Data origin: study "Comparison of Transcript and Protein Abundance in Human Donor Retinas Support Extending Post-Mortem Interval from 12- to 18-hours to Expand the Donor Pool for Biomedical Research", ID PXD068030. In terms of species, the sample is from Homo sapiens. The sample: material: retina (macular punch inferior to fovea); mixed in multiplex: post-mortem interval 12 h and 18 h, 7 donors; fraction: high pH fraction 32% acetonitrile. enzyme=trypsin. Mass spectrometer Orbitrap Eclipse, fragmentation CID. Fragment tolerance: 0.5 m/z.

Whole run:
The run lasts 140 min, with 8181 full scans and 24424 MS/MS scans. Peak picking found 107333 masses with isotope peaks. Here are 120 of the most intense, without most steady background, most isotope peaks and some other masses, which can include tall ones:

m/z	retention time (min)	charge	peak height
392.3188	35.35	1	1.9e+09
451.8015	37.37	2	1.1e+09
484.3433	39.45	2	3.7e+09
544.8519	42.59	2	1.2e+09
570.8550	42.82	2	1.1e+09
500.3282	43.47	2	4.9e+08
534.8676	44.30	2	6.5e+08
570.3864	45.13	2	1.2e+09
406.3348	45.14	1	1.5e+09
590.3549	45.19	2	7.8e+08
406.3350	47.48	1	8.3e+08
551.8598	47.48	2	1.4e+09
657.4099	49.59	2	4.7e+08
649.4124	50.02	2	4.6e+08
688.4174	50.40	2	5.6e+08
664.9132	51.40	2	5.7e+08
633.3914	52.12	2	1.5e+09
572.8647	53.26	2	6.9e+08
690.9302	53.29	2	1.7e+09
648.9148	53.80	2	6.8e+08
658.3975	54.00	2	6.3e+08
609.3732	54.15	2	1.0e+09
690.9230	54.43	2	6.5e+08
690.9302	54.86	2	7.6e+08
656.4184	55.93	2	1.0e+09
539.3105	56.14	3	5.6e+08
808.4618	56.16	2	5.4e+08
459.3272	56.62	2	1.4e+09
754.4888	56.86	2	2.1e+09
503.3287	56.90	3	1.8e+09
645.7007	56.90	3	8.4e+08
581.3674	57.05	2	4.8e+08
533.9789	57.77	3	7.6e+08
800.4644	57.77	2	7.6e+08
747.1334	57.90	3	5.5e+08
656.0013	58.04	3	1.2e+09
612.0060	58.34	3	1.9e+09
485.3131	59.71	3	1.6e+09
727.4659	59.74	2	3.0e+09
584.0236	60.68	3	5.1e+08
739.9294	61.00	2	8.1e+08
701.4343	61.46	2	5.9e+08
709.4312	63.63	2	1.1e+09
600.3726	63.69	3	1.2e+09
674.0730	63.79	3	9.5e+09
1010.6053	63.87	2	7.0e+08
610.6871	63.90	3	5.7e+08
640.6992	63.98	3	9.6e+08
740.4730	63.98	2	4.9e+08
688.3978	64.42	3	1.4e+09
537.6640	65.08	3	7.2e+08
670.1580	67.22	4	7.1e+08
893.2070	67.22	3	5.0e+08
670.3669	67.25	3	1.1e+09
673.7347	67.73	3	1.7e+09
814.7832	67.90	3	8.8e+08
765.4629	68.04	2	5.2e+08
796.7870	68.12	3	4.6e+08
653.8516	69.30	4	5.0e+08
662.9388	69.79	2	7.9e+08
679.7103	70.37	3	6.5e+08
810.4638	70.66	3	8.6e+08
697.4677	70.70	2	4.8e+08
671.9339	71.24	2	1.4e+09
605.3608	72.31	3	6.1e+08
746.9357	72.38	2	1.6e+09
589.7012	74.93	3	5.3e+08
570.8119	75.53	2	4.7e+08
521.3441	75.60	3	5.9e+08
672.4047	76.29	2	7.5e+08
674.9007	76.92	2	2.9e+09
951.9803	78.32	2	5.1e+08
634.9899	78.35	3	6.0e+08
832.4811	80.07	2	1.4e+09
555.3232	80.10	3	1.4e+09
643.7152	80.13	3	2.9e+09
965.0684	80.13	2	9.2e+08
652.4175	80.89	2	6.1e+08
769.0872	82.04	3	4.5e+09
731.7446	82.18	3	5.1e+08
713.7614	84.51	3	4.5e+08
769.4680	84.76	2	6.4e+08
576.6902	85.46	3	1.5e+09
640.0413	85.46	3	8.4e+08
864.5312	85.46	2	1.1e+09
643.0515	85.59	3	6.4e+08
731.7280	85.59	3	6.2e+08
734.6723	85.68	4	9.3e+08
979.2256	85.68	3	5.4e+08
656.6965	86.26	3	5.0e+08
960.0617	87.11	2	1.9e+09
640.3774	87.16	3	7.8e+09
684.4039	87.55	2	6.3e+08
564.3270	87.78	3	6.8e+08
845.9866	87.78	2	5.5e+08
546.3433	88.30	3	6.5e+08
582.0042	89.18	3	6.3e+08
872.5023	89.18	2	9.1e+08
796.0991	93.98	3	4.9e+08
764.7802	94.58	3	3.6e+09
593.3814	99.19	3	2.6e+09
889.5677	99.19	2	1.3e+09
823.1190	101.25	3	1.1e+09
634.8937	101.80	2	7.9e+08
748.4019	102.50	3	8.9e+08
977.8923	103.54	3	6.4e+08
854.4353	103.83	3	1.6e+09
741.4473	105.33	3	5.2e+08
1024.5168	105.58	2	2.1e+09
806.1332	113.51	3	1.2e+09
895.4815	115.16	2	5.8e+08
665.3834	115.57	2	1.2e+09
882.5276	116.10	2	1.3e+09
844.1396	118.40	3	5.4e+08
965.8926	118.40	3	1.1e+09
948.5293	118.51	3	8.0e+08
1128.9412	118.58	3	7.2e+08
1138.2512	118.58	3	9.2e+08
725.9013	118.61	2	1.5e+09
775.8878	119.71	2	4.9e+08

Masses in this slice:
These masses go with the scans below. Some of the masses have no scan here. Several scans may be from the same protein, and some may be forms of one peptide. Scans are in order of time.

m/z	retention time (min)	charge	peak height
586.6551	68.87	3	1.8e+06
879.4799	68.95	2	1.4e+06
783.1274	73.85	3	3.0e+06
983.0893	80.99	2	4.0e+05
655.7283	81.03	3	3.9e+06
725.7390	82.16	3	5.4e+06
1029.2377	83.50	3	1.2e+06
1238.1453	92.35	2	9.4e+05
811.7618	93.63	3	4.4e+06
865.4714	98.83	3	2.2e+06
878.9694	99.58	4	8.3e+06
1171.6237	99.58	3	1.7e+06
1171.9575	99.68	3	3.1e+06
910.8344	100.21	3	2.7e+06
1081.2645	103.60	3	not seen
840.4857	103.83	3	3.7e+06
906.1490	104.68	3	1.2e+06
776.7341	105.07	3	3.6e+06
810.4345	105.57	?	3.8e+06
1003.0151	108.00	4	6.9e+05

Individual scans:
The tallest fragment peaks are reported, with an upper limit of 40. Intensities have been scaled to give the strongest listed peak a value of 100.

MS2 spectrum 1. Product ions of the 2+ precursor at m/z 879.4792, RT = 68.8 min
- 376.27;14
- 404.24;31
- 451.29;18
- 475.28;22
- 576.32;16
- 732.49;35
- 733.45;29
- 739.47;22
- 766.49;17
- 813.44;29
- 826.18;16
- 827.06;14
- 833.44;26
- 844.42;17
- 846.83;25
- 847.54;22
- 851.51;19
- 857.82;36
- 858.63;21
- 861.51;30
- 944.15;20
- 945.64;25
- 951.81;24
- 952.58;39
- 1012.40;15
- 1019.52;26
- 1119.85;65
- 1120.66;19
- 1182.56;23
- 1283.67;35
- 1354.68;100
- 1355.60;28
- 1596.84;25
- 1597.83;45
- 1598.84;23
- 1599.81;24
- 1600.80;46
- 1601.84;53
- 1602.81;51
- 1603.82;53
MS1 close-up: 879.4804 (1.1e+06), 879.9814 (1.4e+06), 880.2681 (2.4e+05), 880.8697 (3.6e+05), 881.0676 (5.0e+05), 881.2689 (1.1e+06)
Fragment annotation: 833.44 [y9+]; 1019.52 [y10+]; 1182.56 [y11+]; 1283.67 [y12+]; 1354.68 [y13+]; 404.24 [b1+]; 475.28 [b2+]; 576.32 [b3+]; 739.47 [b4+]; 1012.40 [b6+]; 376.27 [a1+]; 1355.60 [y13+ 13C]
Proposed peptide: [TMTpro]-VATYWSGVGLTGSR - 0.90
From: Uridine diphosphate glucose pyrophosphatase NUDT14 (NUDT14, O95848)

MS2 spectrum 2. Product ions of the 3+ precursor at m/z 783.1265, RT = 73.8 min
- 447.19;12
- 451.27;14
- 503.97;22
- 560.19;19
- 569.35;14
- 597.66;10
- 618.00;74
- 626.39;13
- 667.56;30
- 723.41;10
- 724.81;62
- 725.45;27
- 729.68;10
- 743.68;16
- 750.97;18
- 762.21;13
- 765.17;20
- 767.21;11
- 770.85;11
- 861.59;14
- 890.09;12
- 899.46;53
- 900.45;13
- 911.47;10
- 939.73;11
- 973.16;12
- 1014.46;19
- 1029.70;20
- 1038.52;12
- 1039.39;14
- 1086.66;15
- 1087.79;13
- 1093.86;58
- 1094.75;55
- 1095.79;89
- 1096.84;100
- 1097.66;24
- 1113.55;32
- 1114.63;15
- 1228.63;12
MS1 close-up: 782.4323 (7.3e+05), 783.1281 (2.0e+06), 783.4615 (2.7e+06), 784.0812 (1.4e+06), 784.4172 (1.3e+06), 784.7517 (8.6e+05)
Fragment annotation: 569.35 [y5+]; 626.39 [y6+]; 899.46 [y8+]; 1014.46 [y9+]; 1113.55 [y10+]; 1228.63 [y11+]; 503.97 [b4++]; 618.00 [b6++]; 667.56 [b7++]; 724.81 [b8++]; 861.59 [b10++]; 890.09 [b11++]; 1038.52 [b14++]; 973.16 [b13-H2O++]; 1029.70 [b14-H2O++]; 900.45 [y8+ 13C]; 1114.63 [y10+ 13C]
Proposed peptide: [TMTpro]-K[TMTpro]VGILDVDLC[Carbamidomethyl]GPSIPR - 0.99
From: Cytosolic Fe-S cluster assembly factor NUBP2 (NUBP2, Q9Y5Y2)

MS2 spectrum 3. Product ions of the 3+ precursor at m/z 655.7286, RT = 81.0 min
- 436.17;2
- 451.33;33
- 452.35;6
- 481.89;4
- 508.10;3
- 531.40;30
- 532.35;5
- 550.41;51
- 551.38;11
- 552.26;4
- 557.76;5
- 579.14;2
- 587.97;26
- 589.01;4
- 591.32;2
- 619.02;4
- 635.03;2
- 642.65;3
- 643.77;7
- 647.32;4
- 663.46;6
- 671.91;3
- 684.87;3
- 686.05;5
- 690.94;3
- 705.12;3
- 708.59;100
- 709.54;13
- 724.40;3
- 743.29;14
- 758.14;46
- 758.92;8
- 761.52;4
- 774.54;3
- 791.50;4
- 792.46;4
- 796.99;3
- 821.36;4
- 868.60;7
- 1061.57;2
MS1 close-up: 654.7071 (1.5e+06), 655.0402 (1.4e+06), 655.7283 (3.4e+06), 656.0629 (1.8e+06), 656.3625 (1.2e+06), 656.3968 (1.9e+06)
Fragment annotation: 451.33 [y1+]; 550.41 [y2+]; 663.46 [y3+]; 791.50 [y4+]; 436.17 [b1+]; 481.89 [b6++]; 1061.57 [b7+]; 531.40 [b7++]; 587.97 [b8++]; 708.59 [b10++]; 758.14 [b11++]; 774.54 [y4-NH3+]; 452.35 [y1+ 13C]; 551.38 [y2+ 13C]
Proposed peptide: [TMTpro]-MPESVNVLQIVK[TMTpro] - 0.99
From: Regulatory-associated protein of mTOR (RPTOR, Q8N122)

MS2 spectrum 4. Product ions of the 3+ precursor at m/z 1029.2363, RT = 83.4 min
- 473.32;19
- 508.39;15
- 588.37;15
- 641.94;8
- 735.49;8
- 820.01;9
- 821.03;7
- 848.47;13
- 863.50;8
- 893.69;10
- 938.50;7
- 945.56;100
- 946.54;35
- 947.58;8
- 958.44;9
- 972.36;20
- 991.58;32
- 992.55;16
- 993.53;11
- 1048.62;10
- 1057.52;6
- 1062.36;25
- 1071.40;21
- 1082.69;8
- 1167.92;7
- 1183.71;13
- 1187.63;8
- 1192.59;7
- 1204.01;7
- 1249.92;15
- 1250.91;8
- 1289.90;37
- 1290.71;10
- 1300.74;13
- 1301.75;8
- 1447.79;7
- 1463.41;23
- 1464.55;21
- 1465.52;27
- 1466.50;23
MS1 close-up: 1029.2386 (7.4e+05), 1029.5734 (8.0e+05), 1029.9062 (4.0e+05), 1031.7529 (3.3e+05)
Fragment annotation: 508.39 [y2+]; 848.47 [y6+]; 945.56 [y7+]; 473.32 [y7++]; 1082.69 [y8+]; 1183.71 [y9+]; 641.94 [y10++]; 820.01 [y14++]; 1249.92 [y21++]; 588.37 [b3+]; 735.49 [b4+]; 863.50 [b5+]; 991.58 [b6+]; 1187.63 [b8+]; 1300.74 [b9+]; 1447.79 [b10+]; 1071.40 [b17++]; 1204.01 [b20++]; 1289.90 [b22++]; 893.69 [y15++ or b14-H2O++]; 946.54 [y7+ 13C]; 992.55 [b6+ 13C]; 1301.75 [b9+ 13C]
Proposed peptide: [TMTpro]-PSVFQQPVIFLGADVTHPPAGDGK[TMTpro] - 0.99
From: Protein argonaute-3 (AGO3, Q9H9G7) (or a close relative)

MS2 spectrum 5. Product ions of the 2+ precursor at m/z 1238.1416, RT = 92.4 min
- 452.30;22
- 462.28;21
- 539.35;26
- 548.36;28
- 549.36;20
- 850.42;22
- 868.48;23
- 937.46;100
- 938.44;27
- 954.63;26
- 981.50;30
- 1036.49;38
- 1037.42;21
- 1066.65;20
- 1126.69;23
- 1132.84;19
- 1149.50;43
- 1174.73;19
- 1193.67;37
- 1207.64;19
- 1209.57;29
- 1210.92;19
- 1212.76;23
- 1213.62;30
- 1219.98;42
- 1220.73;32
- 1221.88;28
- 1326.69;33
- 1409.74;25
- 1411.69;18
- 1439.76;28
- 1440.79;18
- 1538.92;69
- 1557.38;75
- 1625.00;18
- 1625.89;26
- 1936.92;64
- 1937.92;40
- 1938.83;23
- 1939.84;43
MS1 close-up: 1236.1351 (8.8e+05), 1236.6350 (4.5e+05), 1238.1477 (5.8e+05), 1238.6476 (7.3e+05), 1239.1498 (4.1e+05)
Fragment annotation: 462.28 [y4+]; 850.42 [y7+]; 937.46 [y8+]; 1036.49 [y9+]; 1149.50 [y10+]; 1409.74 [y12+]; 1625.00 [y14+]; 1936.92 [y17+]; 452.30 [b1+]; 539.35 [b2+]; 938.44 [b6+]; 1066.65 [b7+]; 1213.62 [b8+]; 1326.69 [b9+]; 1439.76 [b10+]; 1538.92 [b11+]; 1625.89 [b12+]; 1037.42 [y9+ 13C]; 1440.79 [b10+ 13C]; 1937.92 [y17+ 13C]
Proposed peptide: [TMTpro]-FSPNTSQFLLVSSWDTSVR - 0.99
From: Mitotic checkpoint protein BUB3 (BUB3, O43684)

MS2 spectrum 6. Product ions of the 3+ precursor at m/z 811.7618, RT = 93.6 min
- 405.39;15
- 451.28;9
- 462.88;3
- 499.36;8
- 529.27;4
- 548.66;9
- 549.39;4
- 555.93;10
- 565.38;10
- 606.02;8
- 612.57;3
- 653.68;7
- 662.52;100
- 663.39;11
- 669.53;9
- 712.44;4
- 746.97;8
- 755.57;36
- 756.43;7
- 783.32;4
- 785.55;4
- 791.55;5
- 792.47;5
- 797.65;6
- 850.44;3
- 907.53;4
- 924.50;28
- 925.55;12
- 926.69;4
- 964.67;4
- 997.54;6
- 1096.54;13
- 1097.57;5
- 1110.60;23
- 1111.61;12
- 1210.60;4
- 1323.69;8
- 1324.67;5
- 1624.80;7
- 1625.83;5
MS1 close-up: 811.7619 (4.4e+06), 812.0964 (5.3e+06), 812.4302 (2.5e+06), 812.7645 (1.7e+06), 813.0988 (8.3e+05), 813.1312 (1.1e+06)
Fragment annotation: 451.28 [y1+]; 565.38 [y2+]; 712.44 [y3+]; 405.39 [y4++]; 924.50 [y5+]; 462.88 [y5++]; 1110.60 [y6+]; 555.93 [y6++]; 612.57 [y7++]; 669.53 [y8++]; 850.44 [b7+]; 997.54 [b8+]; 499.36 [b8++]; 1096.54 [b9+]; 548.66 [b9++]; 1210.60 [b10+]; 606.02 [b10++]; 1323.69 [b11+]; 662.52 [b11++]; 755.57 [b12++]; 1624.80 [b13+]; 791.55 [y4-H2O+]; 907.53 [y5-NH3+]; 925.55 [y5+ 13C]; 1097.57 [b9+ 13C]; 1111.61 [y6+ 13C]; 1324.67 [b11+ 13C]; 1625.83 [b13+ 13C]
Proposed peptide: [TMTpro]-ATGGSDGFVNIWDPFNK[TMTpro] - 0.99
From: Mitotic checkpoint protein BUB3 (BUB3, O43684)

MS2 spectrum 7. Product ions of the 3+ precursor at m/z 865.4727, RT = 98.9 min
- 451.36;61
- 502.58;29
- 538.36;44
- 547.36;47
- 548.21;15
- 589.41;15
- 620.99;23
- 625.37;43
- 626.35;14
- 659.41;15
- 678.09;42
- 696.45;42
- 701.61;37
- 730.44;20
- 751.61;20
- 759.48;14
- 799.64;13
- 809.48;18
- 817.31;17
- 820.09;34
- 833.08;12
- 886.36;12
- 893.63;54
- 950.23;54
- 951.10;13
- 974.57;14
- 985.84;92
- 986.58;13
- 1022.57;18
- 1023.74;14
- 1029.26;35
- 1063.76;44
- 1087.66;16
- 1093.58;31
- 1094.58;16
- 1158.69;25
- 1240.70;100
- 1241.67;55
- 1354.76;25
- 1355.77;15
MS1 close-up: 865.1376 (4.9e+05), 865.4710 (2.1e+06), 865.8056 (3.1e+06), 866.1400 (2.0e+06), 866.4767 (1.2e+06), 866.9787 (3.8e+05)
Fragment annotation: 451.36 [y1+]; 538.36 [y2+]; 625.37 [y3+]; 696.45 [y4+]; 809.48 [y5+]; 1354.76 [y9+]; 678.09 [y9++]; 751.61 [y10++]; 1022.57 [b7+]; 1093.58 [b8+]; 1240.70 [b9+]; 620.99 [b9++]; 820.09 [b12++]; 893.63 [b13++]; 950.23 [b14++]; 985.84 [b15++]; 1029.26 [b16++]; 1063.76 [b17-H2O++]; 626.35 [y3+ 13C]; 1023.74 [b7+ 13C]; 1094.58 [b8+ 13C]; 1241.67 [b9+ 13C]; 1355.77 [y9+ 13C]
Proposed peptide: [TMTpro]-TSTLESVAFPDWFIASSK[TMTpro] - 0.90
From: Interleukin-36 gamma (IL36G, Q9NZH8)

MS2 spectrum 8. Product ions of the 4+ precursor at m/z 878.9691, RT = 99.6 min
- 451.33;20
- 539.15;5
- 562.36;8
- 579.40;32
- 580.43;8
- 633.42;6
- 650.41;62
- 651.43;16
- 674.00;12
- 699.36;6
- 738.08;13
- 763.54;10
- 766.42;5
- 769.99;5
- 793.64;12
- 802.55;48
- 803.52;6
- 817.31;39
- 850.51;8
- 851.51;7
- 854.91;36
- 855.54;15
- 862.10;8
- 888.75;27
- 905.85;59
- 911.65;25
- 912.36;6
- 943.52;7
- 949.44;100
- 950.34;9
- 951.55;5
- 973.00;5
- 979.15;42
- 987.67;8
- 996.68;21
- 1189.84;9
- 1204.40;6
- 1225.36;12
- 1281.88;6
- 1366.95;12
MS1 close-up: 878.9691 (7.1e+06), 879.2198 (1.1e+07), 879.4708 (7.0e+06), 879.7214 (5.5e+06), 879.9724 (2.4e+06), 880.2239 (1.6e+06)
Fragment annotation: 451.33 [y1+]; 579.40 [y2+]; 650.41 [y3+]; 763.54 [y4+]; 850.51 [y5+]; 674.00 [b9++]; 738.08 [b10++]; 802.55 [b11++]; 996.68 [b15++]; 1189.84 [b19++]; 1225.36 [b20++]; 1281.88 [b21++]; 562.36 [y2-NH3+]; 633.42 [y3-NH3+]; 987.67 [b15-H2O++]; 1366.95 [b23-H2O++]; 943.52 [a6+]; 580.43 [y2+ 13C]; 651.43 [y3+ 13C]
Proposed peptide: [TMTpro]-TLEEGHDFIQEFPGSPAFAALTSIAQK[TMTpro] - 0.98
From: Cytosolic Fe-S cluster assembly factor NUBP2 (NUBP2, Q9Y5Y2)

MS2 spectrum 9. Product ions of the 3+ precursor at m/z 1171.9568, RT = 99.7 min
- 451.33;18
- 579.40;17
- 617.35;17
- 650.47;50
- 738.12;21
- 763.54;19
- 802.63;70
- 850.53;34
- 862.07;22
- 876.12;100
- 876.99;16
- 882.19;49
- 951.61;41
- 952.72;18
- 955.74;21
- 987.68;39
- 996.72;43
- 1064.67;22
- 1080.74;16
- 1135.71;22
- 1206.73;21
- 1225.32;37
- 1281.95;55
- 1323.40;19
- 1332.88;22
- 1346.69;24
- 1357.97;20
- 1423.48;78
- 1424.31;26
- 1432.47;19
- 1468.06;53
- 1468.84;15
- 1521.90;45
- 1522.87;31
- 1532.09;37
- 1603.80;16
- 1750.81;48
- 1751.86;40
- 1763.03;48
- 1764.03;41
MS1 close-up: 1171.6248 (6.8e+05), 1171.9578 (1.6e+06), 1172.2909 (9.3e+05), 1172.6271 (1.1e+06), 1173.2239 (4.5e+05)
Fragment annotation: 451.33 [y1+]; 579.40 [y2+]; 650.47 [y3+]; 763.54 [y4+]; 850.53 [y5+]; 951.61 [y6+]; 1064.67 [y7+]; 1135.71 [y8+]; 1206.73 [y9+]; 1521.90 [y12+]; 1763.03 [y15+]; 882.19 [y15++]; 955.74 [y16++]; 617.35 [b8++]; 1346.69 [b9+]; 738.12 [b10++]; 1603.80 [b11+]; 802.63 [b11++]; 1750.81 [b12+]; 876.12 [b12++]; 996.72 [b15++]; 1080.74 [b17++]; 1225.32 [b20++]; 1281.95 [b21++]; 1432.47 [b24++]; 1468.06 [b25++]; 1532.09 [b26++]; 987.68 [b15-H2O++]; 1323.40 [b22-H2O++]; 1423.48 [b24-H2O++]; 952.72 [y6+ 13C]; 1522.87 [y12+ 13C]; 1751.86 [b12+ 13C]; 1764.03 [y15+ 13C]
Proposed peptide: [TMTpro]-TLEEGHDFIQEFPGSPAFAALTSIAQK[TMTpro] picked at isotope +1 - 0.99
From: Cytosolic Fe-S cluster assembly factor NUBP2 (NUBP2, Q9Y5Y2)

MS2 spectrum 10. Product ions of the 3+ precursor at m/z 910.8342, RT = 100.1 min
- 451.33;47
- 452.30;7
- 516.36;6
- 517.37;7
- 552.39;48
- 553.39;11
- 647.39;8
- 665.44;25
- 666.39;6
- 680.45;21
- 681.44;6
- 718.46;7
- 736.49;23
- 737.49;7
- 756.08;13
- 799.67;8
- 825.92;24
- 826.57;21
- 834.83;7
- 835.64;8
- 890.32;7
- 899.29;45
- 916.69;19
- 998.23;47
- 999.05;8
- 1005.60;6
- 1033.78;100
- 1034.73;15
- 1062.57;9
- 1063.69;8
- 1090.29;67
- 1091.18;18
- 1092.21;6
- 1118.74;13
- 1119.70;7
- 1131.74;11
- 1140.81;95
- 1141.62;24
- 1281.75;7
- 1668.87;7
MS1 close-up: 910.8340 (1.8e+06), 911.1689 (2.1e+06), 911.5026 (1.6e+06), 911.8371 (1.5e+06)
Fragment annotation: 451.33 [y1+]; 552.39 [y2+]; 665.44 [y3+]; 736.49 [y4+]; 1062.57 [y6+]; 517.37 [b2+]; 680.45 [b3+]; 1005.60 [b6+]; 1118.74 [b7+]; 1281.75 [b8+]; 756.08 [b10++]; 799.67 [b11++]; 1668.87 [b12+]; 834.83 [b12++]; 916.69 [b13++]; 998.23 [b14++]; 1033.78 [b15++]; 1090.29 [b16++]; 1140.81 [b17++]; 647.39 [y3-H2O+]; 718.46 [y4-H2O+]; 825.92 [b12-H2O++]; 1131.74 [b17-H2O++]; 452.30 [y1+ 13C]; 553.39 [y2+ 13C]; 666.39 [y3+ 13C]; 681.44 [b3+ 13C]; 737.49 [y4+ 13C]; 1063.69 [y6+ 13C]; 1119.70 [b7+ 13C]
Proposed peptide: [TMTpro]-VLYPLDLYNDSAYYALTK[TMTpro] - 0.99
From: Cytoplasmic FMR1-interacting protein 2 (CYFIP2, Q96F07)

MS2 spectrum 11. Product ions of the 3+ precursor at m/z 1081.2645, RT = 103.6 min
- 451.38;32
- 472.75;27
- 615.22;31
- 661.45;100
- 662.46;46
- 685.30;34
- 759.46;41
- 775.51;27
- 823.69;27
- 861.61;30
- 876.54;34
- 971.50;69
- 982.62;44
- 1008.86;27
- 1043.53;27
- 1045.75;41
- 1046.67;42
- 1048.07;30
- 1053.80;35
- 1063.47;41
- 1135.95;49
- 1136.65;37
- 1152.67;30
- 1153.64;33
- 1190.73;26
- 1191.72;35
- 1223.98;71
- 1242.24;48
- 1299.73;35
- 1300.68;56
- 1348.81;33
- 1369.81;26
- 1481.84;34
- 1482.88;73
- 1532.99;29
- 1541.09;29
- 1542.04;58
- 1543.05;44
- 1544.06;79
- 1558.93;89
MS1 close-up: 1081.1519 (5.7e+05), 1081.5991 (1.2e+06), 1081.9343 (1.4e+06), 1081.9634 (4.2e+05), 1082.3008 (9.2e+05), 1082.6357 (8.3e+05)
Fragment annotation: 759.46 [y6+]; 971.50 [y8+]; 1532.99 [y10+]; 823.69 [y11++]; 1135.95 [b15++]; 1242.24 [b17++]; 1152.67 [a8+]
Proposed peptide: [TMTpro]-EQSISLMSVGFLLEK[TMTpro]PDEAVVWR - 0.60
From: Cytosolic Fe-S cluster assembly factor NUBP2 (NUBP2, Q9Y5Y2), if the peptide is right

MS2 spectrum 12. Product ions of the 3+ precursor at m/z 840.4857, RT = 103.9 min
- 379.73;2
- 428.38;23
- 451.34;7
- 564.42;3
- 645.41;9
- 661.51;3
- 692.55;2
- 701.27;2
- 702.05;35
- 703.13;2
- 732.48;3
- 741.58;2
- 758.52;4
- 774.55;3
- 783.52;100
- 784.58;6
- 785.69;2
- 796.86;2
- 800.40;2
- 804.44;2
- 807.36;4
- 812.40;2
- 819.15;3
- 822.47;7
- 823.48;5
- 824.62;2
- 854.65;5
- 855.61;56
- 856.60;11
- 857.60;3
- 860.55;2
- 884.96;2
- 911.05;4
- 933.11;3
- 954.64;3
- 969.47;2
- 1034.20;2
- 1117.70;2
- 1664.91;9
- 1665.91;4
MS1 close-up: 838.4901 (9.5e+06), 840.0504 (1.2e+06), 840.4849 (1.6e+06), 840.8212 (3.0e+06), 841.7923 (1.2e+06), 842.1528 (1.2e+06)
Fragment annotation: 451.34 [y1+]; 564.42 [y2+]; 661.51 [y3+]; 758.52 [y4+]; 379.73 [y4++]; 855.61 [y5+]; 428.38 [y5++]; 954.64 [y6+]; 1117.70 [y7+]; 732.48 [b4+]; 645.41 [b9++]; 702.05 [b10++]; 783.52 [b11++]; 1664.91 [b12+]; 741.58 [y4-NH3+]; 774.55 [b11-H2O++]; 969.47 [b15-H2O++]; 856.60 [y5+ 13C]; 1665.91 [b12+ 13C]
Proposed peptide: [TMTpro]-GC[Carbamidomethyl]PLSLEDLLYVPPPLK[TMTpro] - 0.99
From: Calmodulin-regulated spectrin-associated protein 3 (CAMSAP3, Q9P1Y5)

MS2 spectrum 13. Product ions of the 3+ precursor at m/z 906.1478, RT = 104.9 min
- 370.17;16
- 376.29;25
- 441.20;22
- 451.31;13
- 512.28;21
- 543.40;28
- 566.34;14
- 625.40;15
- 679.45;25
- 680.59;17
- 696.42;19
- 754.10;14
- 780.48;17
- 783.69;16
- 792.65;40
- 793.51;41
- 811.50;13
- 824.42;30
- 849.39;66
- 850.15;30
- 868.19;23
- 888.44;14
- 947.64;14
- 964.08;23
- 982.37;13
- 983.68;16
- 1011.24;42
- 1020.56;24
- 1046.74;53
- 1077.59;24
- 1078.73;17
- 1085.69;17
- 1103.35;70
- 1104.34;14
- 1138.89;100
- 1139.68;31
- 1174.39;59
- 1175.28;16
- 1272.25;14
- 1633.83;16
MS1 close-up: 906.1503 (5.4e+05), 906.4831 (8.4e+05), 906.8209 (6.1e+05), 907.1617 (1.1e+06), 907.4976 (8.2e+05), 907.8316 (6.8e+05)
Fragment annotation: 370.17 [y3+]; 441.20 [y4+]; 512.28 [y5+]; 625.40 [y6+]; 696.42 [y7+]; 824.42 [y9+]; 376.29 [b1+]; 780.48 [b4+]; 1077.59 [b7+]; 754.10 [b11++]; 868.19 [b13++]; 1011.24 [b17++]; 1046.74 [b18++]; 1103.35 [b19++]; 1138.89 [b20++]; 1174.39 [b21++]; 1272.25 [b23-H2O++]; 811.50 [b12++ or y17-H2O++]; 1078.73 [b7+ 13C]
Proposed peptide: [TMTpro]-APC[Carbamidomethyl]FPTVTSLQDLASGAALAATIH - 0.90
From: Calmodulin-regulated spectrin-associated protein 3 (CAMSAP3, Q9P1Y5)

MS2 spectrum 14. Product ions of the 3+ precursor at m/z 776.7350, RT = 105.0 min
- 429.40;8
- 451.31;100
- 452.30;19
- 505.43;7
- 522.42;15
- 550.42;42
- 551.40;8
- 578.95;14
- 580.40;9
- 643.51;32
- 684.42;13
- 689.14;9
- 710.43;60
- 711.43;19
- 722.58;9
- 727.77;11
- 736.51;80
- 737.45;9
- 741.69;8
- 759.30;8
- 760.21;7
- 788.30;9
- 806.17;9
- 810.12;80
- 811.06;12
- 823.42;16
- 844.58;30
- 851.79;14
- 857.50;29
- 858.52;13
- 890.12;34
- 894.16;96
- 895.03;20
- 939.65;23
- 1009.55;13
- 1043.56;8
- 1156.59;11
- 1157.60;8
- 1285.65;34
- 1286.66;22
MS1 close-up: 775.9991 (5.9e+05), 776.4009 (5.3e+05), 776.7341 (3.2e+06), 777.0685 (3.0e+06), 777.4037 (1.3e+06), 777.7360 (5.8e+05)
Fragment annotation: 451.31 [y1+]; 550.42 [y2+]; 710.43 [y3+]; 857.50 [y4+]; 429.40 [y4++]; 1043.56 [y5+]; 522.42 [y5++]; 823.42 [y10++]; 684.42 [b3+]; 1009.55 [b6+]; 505.43 [b6++]; 1156.59 [b7+]; 578.95 [b7++]; 1285.65 [b8+]; 643.51 [b8++]; 736.51 [b9++]; 810.12 [b10++]; 890.12 [b11++]; 939.65 [b12++]; 452.30 [y1+ 13C]; 551.40 [y2+ 13C]; 711.43 [y3+ 13C]; 858.52 [y4+ 13C]; 1157.60 [b7+ 13C]; 1286.66 [b8+ 13C]
Proposed peptide: [TMTpro]-SEYPDLFEWFC[Carbamidomethyl]VK[TMTpro] - 0.99
From: Protein disulfide isomerase CRELD2 (CRELD2, Q6UXH1)

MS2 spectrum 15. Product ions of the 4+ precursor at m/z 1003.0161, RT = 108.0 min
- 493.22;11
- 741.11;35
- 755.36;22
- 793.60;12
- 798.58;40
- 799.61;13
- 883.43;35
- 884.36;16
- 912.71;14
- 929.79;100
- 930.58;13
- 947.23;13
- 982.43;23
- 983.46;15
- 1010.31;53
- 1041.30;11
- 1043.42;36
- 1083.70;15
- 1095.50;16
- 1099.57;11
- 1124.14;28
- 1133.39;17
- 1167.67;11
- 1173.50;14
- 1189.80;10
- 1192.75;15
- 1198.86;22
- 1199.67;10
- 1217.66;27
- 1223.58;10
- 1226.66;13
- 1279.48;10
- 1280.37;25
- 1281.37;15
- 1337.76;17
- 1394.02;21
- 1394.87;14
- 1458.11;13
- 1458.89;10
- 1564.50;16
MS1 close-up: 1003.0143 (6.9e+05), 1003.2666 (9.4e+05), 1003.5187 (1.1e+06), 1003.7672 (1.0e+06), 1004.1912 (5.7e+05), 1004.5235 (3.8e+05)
Fragment annotation: 493.22 [y4+]; 755.36 [y6+]; 883.43 [y7+]; 982.43 [y8+]; 1095.50 [y9+]; 1223.58 [y10+]; 741.11 [b7++]; 798.58 [b8++]; 912.71 [b10++]; 1280.37 [b17++]; 1394.02 [b19++]; 1458.11 [b20++]; 1133.39 [b15-H2O++]; 1189.80 [b16-H2O++]; 1041.30 [b13++ or y18-H2O++]; 1198.86 [b16++ or y21-H2O++]; 884.36 [y7+ 13C]; 983.46 [y8+ 13C]
Proposed peptide: [TMTpro]-LEEVC[Carbamidomethyl]LK[TMTpro]DPMSVADSLYNLQLVQDFC[Carbamidomethyl]ASR - 0.90
From: Calmodulin-regulated spectrin-associated protein 3 (CAMSAP3, Q9P1Y5)

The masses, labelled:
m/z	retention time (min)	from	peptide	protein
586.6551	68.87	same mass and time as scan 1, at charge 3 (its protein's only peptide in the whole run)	[TMTpro]-VATYWSGVGLTGSR	NUDT14 (rests on one peptide)
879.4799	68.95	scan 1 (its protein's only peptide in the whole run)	[TMTpro]-VATYWSGVGLTGSR	NUDT14 (rests on one peptide)
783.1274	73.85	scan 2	[TMTpro]-K[TMTpro]VGILDVDLC[Carbamidomethyl]GPSIPR	NUBP2
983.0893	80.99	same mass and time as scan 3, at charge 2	[TMTpro]-MPESVNVLQIVK[TMTpro]	RPTOR
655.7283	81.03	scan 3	[TMTpro]-MPESVNVLQIVK[TMTpro]	RPTOR
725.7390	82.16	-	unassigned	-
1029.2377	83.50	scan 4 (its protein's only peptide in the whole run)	[TMTpro]-PSVFQQPVIFLGADVTHPPAGDGK[TMTpro]	AGO3 (or a close relative) (rests on one peptide)
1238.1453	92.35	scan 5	[TMTpro]-FSPNTSQFLLVSSWDTSVR	BUB3
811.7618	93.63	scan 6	[TMTpro]-ATGGSDGFVNIWDPFNK[TMTpro]	BUB3
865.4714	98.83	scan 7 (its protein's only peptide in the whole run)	[TMTpro]-TSTLESVAFPDWFIASSK[TMTpro]	IL36G (rests on one peptide)
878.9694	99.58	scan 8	[TMTpro]-TLEEGHDFIQEFPGSPAFAALTSIAQK[TMTpro]	NUBP2
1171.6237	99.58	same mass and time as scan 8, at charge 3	[TMTpro]-TLEEGHDFIQEFPGSPAFAALTSIAQK[TMTpro]	NUBP2
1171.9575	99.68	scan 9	[TMTpro]-TLEEGHDFIQEFPGSPAFAALTSIAQK[TMTpro] picked at isotope +1	NUBP2
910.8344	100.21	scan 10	[TMTpro]-VLYPLDLYNDSAYYALTK[TMTpro]	CYFIP2
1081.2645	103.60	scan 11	[TMTpro]-EQSISLMSVGFLLEK[TMTpro]PDEAVVWR (uncertain)	NUBP2, if the peptide is right
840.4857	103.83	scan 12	[TMTpro]-GC[Carbamidomethyl]PLSLEDLLYVPPPLK[TMTpro]	CAMSAP3
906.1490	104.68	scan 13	[TMTpro]-APC[Carbamidomethyl]FPTVTSLQDLASGAALAATIH	CAMSAP3
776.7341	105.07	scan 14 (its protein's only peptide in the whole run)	[TMTpro]-SEYPDLFEWFC[Carbamidomethyl]VK[TMTpro]	CRELD2 (rests on one peptide)
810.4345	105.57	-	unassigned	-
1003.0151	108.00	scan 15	[TMTpro]-LEEVC[Carbamidomethyl]LK[TMTpro]DPMSVADSLYNLQLVQDFC[Carbamidomethyl]ASR	CAMSAP3

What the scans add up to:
- Scans 2, 8 and 9: 2 peptides of Cytosolic Fe-S cluster assembly factor NUBP2 (NUBP2, Q9Y5Y2). These scans cover residues 45-60 and 235-261 of its 271 residues. Scan 11 may belong here too.
- Scans 5 and 6: 2 peptides of Mitotic checkpoint protein BUB3 (BUB3, O43684). These scans cover residues 22-40 and 250-266 of its 328 residues.
- Scans 12, 13 and 15: 3 peptides of Calmodulin-regulated spectrin-associated protein 3 (CAMSAP3, Q9P1Y5). These scans cover residues 220-243, 252-280 and 284-300 of its 1249 residues.